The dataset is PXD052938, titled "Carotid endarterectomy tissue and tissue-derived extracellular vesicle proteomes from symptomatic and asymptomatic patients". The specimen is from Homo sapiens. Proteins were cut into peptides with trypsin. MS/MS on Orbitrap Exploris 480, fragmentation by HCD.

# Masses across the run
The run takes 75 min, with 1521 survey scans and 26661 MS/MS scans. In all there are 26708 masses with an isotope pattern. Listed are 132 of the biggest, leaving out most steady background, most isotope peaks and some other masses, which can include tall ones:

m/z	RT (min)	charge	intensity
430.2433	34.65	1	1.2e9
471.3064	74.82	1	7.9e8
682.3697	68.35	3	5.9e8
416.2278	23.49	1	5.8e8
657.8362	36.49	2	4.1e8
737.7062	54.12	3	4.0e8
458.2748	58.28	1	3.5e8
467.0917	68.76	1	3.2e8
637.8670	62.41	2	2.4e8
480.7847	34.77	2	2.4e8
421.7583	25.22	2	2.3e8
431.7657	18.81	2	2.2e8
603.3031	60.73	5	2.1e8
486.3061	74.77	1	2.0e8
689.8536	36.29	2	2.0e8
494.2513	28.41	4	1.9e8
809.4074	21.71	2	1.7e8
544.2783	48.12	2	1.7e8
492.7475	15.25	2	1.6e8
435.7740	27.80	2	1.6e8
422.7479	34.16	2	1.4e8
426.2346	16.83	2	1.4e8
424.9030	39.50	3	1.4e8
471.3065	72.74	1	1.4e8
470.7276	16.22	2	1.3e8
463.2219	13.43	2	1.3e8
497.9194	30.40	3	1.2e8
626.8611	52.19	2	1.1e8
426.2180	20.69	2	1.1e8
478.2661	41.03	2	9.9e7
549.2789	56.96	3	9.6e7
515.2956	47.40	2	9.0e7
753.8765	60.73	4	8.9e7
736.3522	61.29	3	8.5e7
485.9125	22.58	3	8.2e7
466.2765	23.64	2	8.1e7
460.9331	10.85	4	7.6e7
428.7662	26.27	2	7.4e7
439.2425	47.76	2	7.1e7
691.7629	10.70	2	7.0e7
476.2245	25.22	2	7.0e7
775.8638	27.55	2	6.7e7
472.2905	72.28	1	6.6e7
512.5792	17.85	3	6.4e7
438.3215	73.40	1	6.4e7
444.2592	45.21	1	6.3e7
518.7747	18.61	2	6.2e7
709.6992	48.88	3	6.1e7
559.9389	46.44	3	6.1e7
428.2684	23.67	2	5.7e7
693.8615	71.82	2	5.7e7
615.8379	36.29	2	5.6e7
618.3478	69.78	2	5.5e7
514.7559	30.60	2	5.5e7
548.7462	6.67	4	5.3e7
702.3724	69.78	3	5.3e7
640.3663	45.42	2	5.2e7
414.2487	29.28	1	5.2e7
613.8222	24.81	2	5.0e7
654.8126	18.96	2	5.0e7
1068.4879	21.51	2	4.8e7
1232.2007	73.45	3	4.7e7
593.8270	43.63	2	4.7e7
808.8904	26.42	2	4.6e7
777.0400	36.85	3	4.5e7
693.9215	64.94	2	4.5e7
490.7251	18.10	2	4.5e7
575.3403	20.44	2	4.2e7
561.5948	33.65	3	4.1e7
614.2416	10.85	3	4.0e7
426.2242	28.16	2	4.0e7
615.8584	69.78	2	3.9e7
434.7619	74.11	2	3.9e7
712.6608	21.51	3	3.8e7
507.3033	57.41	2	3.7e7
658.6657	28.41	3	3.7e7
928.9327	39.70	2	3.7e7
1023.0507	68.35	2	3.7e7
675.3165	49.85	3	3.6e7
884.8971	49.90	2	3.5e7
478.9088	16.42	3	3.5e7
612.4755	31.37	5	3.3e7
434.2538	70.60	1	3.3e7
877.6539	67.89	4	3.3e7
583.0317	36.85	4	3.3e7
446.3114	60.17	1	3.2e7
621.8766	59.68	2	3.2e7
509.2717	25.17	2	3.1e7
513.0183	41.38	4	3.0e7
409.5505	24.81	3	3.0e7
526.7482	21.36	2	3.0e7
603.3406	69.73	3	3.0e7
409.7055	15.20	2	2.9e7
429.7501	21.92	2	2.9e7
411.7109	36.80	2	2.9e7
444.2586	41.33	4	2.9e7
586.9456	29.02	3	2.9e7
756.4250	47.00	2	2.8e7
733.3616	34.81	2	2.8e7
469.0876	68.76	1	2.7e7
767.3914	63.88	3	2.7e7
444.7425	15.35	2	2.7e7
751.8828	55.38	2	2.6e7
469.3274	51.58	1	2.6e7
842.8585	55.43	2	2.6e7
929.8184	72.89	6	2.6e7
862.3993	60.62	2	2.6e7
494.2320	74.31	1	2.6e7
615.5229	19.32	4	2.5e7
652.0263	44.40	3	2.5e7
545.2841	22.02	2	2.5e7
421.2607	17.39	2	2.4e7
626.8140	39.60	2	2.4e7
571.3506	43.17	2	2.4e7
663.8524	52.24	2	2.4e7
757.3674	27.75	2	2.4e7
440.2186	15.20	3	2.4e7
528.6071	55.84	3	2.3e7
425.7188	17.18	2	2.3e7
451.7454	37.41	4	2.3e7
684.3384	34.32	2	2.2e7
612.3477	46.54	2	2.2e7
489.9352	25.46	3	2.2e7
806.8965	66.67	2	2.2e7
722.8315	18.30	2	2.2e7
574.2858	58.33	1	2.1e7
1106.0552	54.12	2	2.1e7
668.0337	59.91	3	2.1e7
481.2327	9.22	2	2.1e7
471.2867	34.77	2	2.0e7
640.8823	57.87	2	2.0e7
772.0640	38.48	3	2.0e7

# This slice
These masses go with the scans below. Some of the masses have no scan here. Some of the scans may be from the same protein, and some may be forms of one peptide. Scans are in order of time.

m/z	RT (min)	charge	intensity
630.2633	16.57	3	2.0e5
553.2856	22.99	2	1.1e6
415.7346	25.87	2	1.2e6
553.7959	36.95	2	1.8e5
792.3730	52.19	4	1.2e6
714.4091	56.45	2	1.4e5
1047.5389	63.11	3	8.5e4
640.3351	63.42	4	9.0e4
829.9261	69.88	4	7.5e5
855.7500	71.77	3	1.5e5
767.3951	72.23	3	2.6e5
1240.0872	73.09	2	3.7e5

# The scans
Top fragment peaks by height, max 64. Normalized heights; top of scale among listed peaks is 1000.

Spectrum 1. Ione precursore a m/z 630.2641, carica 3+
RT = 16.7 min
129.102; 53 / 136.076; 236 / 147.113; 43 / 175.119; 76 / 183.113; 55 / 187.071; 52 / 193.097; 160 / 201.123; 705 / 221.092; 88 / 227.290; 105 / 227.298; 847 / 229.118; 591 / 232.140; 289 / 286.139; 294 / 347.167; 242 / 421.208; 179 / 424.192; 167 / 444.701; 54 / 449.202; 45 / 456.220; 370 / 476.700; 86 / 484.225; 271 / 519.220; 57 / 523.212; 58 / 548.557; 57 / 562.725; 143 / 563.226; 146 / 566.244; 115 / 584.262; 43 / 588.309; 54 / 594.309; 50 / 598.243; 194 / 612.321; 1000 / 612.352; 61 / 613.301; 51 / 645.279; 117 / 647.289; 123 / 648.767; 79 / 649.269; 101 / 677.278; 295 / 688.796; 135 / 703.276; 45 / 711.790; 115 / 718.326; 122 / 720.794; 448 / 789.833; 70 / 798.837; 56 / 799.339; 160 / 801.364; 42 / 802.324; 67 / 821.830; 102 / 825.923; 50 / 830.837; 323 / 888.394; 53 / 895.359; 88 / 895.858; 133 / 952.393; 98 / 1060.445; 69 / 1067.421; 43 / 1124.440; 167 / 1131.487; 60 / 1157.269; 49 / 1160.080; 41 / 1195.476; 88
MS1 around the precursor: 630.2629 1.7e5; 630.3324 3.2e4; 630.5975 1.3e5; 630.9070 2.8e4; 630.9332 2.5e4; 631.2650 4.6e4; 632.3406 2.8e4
Best hit: VEGYSGTAGDSM(ox)AYHN(deam)GR
How sure: 0.99
Peak identities:
- Y immonium, 136.076
- y1, 175.119
- EG internal, 187.071
- GY-CO internal, 193.097
- a2, 201.123
- GY internal, 221.092
- b2, 229.118
- y2, 232.140
- b3, 286.139
- y3, 347.167
- a4, 421.208
- y8-CH4SO++, 444.701
- b4, 449.202
- y8++, 476.700
- y4, 484.225
- y10++, 562.725
- y10++ isotope, 563.226
- y11-CH4SO++, 566.244
- y11++, 598.243
- y13-CH4SO++, 645.279
- y5, 647.289
- y12++, 648.767
- y12++ isotope, 649.269
- y13++, 677.278
- y14-CH4SO++, 688.796
- y14-H2O++, 711.790
- y6, 718.326
- y14++, 720.794
- y16-CH4SO++, 798.837
- y7-CH4SO, 801.364
- y15++, 802.324
- y16-H2O++, 821.830
- y16++, 830.837
- y8-CH4SO, 888.394
- y17++, 895.359
- y17++ isotope, 895.858
- y8, 952.393
- y10-CH4SO, 1060.445
- y9, 1067.421
- y10, 1124.440
- y11-CH4SO, 1131.487
- y11, 1195.476

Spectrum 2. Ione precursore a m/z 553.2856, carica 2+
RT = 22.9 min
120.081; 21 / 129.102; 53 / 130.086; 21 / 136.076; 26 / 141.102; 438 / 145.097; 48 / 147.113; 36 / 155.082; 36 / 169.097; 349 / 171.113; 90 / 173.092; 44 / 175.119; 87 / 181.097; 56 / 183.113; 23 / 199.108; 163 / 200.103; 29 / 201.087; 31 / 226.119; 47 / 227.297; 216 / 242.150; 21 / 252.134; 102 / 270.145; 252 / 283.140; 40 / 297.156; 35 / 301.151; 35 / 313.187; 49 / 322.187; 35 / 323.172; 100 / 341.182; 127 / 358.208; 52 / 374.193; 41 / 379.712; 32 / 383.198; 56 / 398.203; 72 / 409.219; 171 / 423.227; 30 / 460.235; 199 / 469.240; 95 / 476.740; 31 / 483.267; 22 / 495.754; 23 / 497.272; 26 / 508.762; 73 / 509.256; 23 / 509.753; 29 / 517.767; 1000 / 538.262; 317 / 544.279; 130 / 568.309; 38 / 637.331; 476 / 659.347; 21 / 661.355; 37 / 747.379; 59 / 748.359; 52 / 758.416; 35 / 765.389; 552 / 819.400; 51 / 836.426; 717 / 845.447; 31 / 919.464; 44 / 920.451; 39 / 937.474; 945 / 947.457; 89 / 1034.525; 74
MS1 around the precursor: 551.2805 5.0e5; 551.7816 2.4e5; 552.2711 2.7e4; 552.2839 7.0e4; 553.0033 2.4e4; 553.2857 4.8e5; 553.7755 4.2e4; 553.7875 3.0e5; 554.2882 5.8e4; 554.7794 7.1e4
Best hit: APTAQVESFR
How sure: 0.99
Peak identities:
- F immonium, 120.081
- a2, 141.102
- TA-CO internal, 145.097
- TA-H2O internal, 155.082
- b2, 169.097
- PT-CO internal, 171.113
- TA internal, 173.092
- y1, 175.119
- PT-H2O internal, 181.097
- PT internal, 199.108
- AQ internal, 200.103
- a3, 242.150
- b3-H2O, 252.134
- b3, 270.145
- TAQ-H2O internal, 283.140
- TAQ internal, 301.151
- a4, 313.187
- y2, 322.187
- b4-H2O, 323.172
- b4, 341.182
- y6-H2O++, 374.193
- y6++, 383.198
- PTAQ internal, 398.203
- y3, 409.219
- y8-H2O++, 460.235
- b5, 469.240
- PTAQV internal, 497.272
- y9-H2O++, 508.762
- y9-NH3++, 509.256
- y9++, 517.767
- y4, 538.262
- precursor-H2O++, 544.279
- b6, 568.309
- y5, 637.331
- y6-H2O, 747.379
- y6-NH3, 748.359
- y6, 765.389
- y7-NH3, 819.400
- y7, 836.426
- y8-H2O, 919.464
- y8-NH3, 920.451
- y8, 937.474
- y9, 1034.525

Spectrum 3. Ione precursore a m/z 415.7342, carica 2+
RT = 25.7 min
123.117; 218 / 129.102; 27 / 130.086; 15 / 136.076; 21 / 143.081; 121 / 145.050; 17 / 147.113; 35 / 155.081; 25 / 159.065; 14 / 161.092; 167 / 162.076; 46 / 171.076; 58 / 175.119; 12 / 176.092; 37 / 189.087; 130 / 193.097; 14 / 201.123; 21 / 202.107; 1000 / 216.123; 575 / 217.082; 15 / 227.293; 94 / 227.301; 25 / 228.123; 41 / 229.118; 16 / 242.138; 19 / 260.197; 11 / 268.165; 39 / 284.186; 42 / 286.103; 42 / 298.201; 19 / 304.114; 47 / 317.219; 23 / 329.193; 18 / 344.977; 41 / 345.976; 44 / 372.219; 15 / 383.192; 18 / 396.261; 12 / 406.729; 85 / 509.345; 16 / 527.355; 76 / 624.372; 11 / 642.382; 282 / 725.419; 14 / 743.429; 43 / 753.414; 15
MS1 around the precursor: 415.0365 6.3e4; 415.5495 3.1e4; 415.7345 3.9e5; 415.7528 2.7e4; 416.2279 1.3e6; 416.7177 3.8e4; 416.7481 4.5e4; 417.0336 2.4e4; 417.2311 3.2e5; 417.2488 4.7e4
Best hit: STDLPGLK
How sure: 0.99
Peak identities:
- y1-H2O, 129.102
- y1-NH3, 130.086
- y1, 147.113
- a2, 161.092
- b2-H2O, 171.076
- b2, 189.087
- y2, 260.197
- LPG internal, 268.165
- b3-H2O, 286.103
- b3, 304.114
- y3, 317.219
- y7++, 372.219
- DLPG internal, 383.192
- y4-H2O, 396.261
- precursor-H2O++, 406.729
- y5, 527.355
- y6-H2O, 624.372
- y6, 642.382
- y7-H2O, 725.419
- y7, 743.429

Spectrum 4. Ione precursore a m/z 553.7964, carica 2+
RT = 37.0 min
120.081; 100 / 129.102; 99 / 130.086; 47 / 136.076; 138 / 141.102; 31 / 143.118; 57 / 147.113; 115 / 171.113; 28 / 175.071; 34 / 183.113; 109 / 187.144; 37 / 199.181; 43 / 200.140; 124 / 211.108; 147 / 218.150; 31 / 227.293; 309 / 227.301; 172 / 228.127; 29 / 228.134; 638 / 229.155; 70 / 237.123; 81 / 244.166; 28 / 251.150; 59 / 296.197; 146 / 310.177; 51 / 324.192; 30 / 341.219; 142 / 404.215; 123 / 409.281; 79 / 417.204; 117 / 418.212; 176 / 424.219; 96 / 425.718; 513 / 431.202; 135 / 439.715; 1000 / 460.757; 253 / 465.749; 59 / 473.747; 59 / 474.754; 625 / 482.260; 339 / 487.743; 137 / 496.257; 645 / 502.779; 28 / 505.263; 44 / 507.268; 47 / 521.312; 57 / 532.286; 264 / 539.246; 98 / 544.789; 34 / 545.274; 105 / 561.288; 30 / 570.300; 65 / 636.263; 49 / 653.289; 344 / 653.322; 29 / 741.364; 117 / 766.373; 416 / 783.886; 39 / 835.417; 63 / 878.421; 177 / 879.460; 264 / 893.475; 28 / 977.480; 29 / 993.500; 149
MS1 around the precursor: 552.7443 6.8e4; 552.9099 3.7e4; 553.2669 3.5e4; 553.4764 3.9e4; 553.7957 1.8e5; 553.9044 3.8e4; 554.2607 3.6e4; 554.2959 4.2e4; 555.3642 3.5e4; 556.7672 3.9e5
Best hit: LNILNN(deam)NYK
How sure: 0.95
Peak identities:
- y1-H2O, 129.102
- y1-NH3, 130.086
- Y immonium, 136.076
- y1, 147.113
- a2, 200.140
- b2-NH3, 211.108
- b2, 228.134
- y2, 310.177
- b3-NH3, 324.192
- b3, 341.219
- y3, 424.219
- y4, 539.246
- precursor-H2O++, 544.789
- y5-NH3, 636.263
- y5, 653.289
- y6, 766.373
- y7, 879.460
- y8, 993.500

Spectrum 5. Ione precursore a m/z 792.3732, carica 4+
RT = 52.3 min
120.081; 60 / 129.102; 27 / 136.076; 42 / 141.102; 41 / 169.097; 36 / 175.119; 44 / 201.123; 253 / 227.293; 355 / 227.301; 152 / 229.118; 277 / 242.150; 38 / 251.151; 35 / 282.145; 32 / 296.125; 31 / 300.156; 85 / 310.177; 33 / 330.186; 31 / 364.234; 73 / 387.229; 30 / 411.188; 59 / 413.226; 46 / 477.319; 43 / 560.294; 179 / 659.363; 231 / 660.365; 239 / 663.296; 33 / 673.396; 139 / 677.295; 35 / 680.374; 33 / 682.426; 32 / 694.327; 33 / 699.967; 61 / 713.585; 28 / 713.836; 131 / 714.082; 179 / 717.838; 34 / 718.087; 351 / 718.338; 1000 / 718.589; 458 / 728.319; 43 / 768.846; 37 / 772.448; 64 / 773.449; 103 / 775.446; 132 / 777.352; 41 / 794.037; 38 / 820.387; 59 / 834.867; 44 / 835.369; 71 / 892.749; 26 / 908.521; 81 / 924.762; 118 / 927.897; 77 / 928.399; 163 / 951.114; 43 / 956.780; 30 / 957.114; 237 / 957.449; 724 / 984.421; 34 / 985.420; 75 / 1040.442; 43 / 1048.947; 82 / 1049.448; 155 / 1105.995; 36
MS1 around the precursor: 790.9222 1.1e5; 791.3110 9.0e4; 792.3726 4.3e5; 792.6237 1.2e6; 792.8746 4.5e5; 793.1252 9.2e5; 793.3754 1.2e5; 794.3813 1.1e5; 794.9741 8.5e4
Best hit: DLAPPSEPSESFQEHTVDGENQIVFTHR
How sure: 0.90
Peak identities:
- F immonium, 120.081
- y1, 175.119
- a2, 201.123
- b2, 229.118
- b3-H2O, 282.145
- b3, 300.156
- y5++, 330.186
- y3, 413.226
- y4, 560.294
- y5, 659.363
- y6, 772.448

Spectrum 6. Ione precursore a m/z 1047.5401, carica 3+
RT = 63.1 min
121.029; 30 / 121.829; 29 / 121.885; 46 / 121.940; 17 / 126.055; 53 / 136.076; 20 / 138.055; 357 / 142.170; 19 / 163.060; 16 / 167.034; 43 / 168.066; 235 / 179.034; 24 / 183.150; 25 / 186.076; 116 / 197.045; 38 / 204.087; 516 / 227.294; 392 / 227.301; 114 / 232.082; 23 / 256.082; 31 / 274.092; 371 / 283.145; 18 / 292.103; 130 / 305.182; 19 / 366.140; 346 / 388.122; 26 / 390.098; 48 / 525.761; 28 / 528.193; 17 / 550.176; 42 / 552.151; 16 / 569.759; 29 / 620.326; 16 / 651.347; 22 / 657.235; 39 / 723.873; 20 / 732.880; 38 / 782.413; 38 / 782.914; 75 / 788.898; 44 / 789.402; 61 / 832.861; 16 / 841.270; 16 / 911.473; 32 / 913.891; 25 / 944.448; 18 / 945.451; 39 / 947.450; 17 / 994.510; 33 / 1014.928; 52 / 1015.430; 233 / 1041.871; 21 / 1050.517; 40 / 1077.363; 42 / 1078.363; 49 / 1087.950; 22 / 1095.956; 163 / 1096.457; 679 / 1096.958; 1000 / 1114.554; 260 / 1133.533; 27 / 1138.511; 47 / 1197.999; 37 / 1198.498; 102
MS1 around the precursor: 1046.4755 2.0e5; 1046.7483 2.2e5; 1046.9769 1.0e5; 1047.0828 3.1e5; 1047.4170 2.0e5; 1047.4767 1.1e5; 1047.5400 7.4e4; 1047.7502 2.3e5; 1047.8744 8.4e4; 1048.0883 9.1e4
Best hit: APTAQVESFRITYVPITGGTPSM(ox)VTVDGTK isolated at M+1
How sure: 0.30
Peak identities:
- Y immonium, 136.076
- y3, 305.182
- y10++, 525.761
- y6, 620.326
- b12++, 651.347
- b13-H2O++, 723.873
- b13++, 732.880
- b14++, 782.413
- b14++ isotope, 782.914
- y16++, 788.898
- y16++ isotope, 789.402
- y10, 1050.517

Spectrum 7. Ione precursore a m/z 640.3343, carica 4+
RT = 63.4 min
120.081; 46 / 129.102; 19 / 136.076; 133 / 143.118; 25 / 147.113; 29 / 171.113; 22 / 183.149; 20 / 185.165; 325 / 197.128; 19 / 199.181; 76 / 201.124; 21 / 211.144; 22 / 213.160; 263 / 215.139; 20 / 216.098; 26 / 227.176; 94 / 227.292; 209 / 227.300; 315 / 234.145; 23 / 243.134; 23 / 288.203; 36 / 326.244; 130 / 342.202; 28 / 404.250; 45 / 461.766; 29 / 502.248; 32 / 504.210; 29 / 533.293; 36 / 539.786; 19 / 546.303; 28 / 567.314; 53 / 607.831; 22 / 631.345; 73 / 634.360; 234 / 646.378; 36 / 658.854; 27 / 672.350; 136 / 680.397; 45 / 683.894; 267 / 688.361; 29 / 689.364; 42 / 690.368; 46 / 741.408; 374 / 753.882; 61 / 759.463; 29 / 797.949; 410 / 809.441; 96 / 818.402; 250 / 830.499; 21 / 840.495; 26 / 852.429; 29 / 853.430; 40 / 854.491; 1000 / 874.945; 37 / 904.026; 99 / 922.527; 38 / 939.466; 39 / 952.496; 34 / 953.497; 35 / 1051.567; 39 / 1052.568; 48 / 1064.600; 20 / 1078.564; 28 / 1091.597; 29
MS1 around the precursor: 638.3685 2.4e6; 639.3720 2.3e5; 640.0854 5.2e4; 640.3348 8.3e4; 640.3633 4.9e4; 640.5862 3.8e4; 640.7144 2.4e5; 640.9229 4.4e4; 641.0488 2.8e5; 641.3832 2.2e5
Best hit: TRDITGLREATEYEIELYGISK isolated at M+1
How sure: 0.90
Peak identities:
- y1-H2O, 129.102
- Y immonium, 136.076
- y1, 147.113
- y2, 234.145
- y4, 404.250
- y8++, 461.766
- y5, 567.314
- b11++, 607.831
- b12++, 672.350
- y6, 680.397
- b13++, 753.882
- y7, 809.441
- b14++, 818.402
- b15++, 874.945
- y8, 922.527
- b16++, 939.466
- y9, 1051.567
- y9 isotope, 1052.568

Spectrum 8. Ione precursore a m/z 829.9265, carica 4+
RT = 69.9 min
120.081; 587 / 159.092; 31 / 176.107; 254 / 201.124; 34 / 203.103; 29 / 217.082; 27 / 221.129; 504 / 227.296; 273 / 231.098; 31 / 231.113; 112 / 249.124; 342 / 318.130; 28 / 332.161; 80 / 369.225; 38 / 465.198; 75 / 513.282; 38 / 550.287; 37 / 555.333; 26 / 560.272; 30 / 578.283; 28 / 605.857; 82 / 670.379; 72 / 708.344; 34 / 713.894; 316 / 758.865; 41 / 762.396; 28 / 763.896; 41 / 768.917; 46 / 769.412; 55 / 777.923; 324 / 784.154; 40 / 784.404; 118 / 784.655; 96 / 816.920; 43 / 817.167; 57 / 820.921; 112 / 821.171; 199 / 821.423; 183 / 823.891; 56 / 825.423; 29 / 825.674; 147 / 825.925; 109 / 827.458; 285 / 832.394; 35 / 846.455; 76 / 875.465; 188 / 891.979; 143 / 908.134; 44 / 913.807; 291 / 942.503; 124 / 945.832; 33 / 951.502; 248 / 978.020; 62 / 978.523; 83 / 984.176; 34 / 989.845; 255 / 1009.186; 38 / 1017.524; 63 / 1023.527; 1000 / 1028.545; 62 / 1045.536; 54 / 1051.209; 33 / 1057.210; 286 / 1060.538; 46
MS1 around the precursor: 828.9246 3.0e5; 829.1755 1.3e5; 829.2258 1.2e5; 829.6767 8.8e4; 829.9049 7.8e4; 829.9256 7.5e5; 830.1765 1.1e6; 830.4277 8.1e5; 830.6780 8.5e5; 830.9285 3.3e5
Best hit: FTTDLDSPRDLTATEVQSETALLTWRPPR
How sure: 0.99
Peak identities:
- F immonium, 120.081
- W immonium, 159.092
- TT internal, 203.103
- TD internal, 217.082
- a2, 221.129
- TE internal, 231.098
- b2-H2O, 231.113
- b2, 249.124
- TTD internal, 318.130
- b3-H2O, 332.161
- y3, 369.225
- b4, 465.198
- a5, 550.287
- y9++, 555.333
- b5-H2O, 560.272
- b5, 578.283
- y10++, 605.857
- y11++, 670.379
- b13-H2O++, 708.344
- y12++, 713.894
- b14-H2O++, 758.865
- y13-H2O++, 768.917
- y13-NH3++, 769.412
- y13++, 777.923
- precursor-H2O++++, 825.423
- precursor-NH3++++, 825.674
- precursor-NH3++++ isotope, 825.925
- y14++, 827.458
- b15++, 832.394
- y22+++, 846.455
- y23+++, 875.465
- y15++, 891.979
- y24+++, 913.807
- y16++, 942.503
- y25+++, 951.502
- y17++, 978.020
- y17++ isotope, 978.523
- y26+++, 989.845
- y27+++, 1023.527
- y18++, 1028.545
- y28+++, 1057.210

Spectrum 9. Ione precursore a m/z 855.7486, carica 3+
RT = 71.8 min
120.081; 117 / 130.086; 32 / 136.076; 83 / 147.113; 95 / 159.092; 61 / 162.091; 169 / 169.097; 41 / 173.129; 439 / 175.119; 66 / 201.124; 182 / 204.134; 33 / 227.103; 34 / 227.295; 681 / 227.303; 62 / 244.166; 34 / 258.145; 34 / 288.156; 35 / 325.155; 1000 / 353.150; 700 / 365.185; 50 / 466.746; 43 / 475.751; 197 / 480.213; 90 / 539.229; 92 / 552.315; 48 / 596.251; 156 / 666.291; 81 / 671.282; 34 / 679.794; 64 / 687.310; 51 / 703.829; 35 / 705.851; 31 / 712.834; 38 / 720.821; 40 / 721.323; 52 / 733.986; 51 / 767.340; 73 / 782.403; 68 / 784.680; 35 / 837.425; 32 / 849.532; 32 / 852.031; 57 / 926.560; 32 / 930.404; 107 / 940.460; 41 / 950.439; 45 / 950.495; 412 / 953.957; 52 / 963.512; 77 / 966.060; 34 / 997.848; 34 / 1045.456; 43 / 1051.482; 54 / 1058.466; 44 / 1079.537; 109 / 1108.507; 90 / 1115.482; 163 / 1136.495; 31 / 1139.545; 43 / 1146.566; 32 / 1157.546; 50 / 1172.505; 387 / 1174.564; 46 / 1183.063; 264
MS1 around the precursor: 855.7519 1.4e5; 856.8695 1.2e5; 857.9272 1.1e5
Best hit: TVSGNTVEYALTDLEPATEYTLR + a sodium ion in place of a proton (+21.982 Da) (site open)
How sure: 0.40
Peak identities:
- Y immonium, 136.076
- a2, 173.129
- y1, 175.119
- b2, 201.124
- b3, 288.156
- y8-H2O++, 466.746
- y8++, 475.751
- y4, 552.315
- y6, 782.403
- y8, 950.495
- y16++, 953.957
- y9, 1079.537
- y20++, 1139.545
- b11, 1157.546
- y21++, 1183.063

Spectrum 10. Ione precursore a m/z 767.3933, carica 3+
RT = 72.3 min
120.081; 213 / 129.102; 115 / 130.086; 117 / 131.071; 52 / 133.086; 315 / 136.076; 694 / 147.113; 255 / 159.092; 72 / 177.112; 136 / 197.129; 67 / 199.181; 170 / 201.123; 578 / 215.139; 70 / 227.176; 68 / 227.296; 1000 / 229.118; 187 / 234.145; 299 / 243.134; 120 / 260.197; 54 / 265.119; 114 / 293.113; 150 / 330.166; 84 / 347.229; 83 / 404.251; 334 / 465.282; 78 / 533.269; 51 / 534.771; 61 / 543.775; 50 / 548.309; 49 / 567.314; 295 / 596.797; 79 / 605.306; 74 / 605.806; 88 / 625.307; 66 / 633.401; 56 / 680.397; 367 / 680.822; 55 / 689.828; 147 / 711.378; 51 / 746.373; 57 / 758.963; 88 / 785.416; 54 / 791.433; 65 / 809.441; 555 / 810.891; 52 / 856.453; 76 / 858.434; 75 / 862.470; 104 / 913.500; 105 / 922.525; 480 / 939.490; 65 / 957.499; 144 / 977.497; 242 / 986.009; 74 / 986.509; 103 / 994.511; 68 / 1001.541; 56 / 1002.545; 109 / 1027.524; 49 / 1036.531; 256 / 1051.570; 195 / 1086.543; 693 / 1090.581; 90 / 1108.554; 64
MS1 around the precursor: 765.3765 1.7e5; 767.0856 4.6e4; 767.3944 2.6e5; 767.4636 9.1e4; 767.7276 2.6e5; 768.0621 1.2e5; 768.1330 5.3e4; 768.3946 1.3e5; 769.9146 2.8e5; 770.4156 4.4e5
Best hit: DITGLREATEYEIELYGISK
How sure: 0.99
Peak identities:
- y1-H2O, 129.102
- y1-NH3, 130.086
- Y immonium, 136.076
- y1, 147.113
- IT-H2O internal, 197.129
- a2, 201.123
- IT internal, 215.139
- b2, 229.118
- y2, 234.145
- EI internal, 243.134
- EY-CO internal, 265.119
- EY internal, 293.113
- b3, 330.166
- y3, 347.229
- y4, 404.251
- b10-H2O++, 534.771
- b10++, 543.775
- y5, 567.314
- b11++, 625.307
- y6, 680.397
- b12-H2O++, 680.822
- b12++, 689.828
- b13++, 746.373
- b7, 785.416
- y7-H2O, 791.433
- y7, 809.441
- b14++, 810.891
- b8, 856.453
- b15-H2O++, 858.434
- y8, 922.525
- b9-H2O, 939.490
- b9, 957.499
- y17-NH3++, 977.497
- y17++, 986.009
- y17++ isotope, 986.509
- y18-H2O++, 1027.524
- y18++, 1036.531
- y9, 1051.570
- b10, 1086.543

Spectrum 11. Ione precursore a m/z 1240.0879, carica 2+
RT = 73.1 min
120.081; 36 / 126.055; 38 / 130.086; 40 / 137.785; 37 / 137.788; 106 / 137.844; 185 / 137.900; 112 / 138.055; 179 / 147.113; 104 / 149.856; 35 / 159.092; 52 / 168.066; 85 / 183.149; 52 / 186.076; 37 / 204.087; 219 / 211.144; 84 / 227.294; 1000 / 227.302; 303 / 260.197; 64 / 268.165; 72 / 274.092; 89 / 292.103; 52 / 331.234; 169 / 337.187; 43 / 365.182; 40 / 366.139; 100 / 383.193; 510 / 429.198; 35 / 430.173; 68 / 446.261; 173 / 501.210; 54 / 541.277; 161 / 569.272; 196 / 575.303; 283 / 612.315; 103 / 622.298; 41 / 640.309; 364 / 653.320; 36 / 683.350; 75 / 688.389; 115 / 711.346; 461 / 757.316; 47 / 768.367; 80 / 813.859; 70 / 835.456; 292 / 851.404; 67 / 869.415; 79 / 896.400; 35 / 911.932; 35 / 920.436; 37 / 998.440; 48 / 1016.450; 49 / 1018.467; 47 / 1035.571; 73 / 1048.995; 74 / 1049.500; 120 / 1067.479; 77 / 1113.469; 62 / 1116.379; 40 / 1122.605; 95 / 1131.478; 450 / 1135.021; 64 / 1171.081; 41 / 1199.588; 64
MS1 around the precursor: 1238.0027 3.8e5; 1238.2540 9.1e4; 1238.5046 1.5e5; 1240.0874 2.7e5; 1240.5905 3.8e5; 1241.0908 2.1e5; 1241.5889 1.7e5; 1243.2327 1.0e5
Best hit: PLGDWAAGTM(ox)DPESSIFIEDAIK
How sure: 0.99
Peak identities:
- F immonium, 120.081
- y1-NH3, 130.086
- y1, 147.113
- W immonium, 159.092
- a2, 183.149
- b2, 211.144
- y2, 260.197
- b3, 268.165
- y3, 331.234
- b4-H2O, 365.182
- b4, 383.193
- IEDA internal, 429.198
- GDWA internal, 430.173
- y4, 446.261
- a5, 541.277
- b5, 569.272
- y5, 575.303
- a6, 612.315
- b6-H2O, 622.298
- b6, 640.309
- a7, 683.350
- y6, 688.389
- b7, 711.346
- b8, 768.367
- y7, 835.456
- b9-H2O, 851.404
- b9, 869.415
- y17-NH3++, 911.932
- y17++, 920.436
- b10-H2O, 998.440
- b10, 1016.450
- y9, 1035.571
- y19++, 1048.995
- y19++ isotope, 1049.500
- b11-CH4SO, 1067.479
- b11-H2O, 1113.469
- y10, 1122.605
- b11, 1131.478
- y21++, 1135.021

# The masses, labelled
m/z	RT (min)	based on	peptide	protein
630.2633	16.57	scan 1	VEGYSGTAGDSM(ox)AYHN(deam)GR	TNC
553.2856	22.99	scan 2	APTAQVESFR	TNC
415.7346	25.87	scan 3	STDLPGLK	TNC
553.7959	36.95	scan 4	LNILNN(deam)NYK	APOL1
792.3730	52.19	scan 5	DLAPPSEPSESFQEHTVDGENQIVFTHR	TNC
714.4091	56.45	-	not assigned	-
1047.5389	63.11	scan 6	APTAQVESFRITYVPITGGTPSM(ox)VTVDGTK isolated at M+1 (only a guess)	TNC, if the peptide is right
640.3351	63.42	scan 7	TRDITGLREATEYEIELYGISK isolated at M+1	TNC
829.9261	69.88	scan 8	FTTDLDSPRDLTATEVQSETALLTWRPPR	TNC
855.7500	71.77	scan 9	TVSGNTVEYALTDLEPATEYTLR plus a sodium ion in place of a proton (+21.982 Da), site not determined (only a guess)	TNC, if the peptide is right
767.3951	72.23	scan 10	DITGLREATEYEIELYGISK	TNC
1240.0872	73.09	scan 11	PLGDWAAGTM(ox)DPESSIFIEDAIK	APOL1

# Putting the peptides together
- Scans 1, 2, 3, 5, 7, 8 and 10: 7 peptides of Tenascin (TNC, P24821). These scans cover residues 76-103, 1219-1226, 1674-1695, 1732-1741, 1883-1911 and 2103-2120 of its 2201 residues. Scans 6 and 9 may belong here too.
- Scans 4 and 11: 2 peptides of Apolipoprotein L1 (APOL1, O14791). These scans cover residues 51-73 and 382-390 of its 398 residues.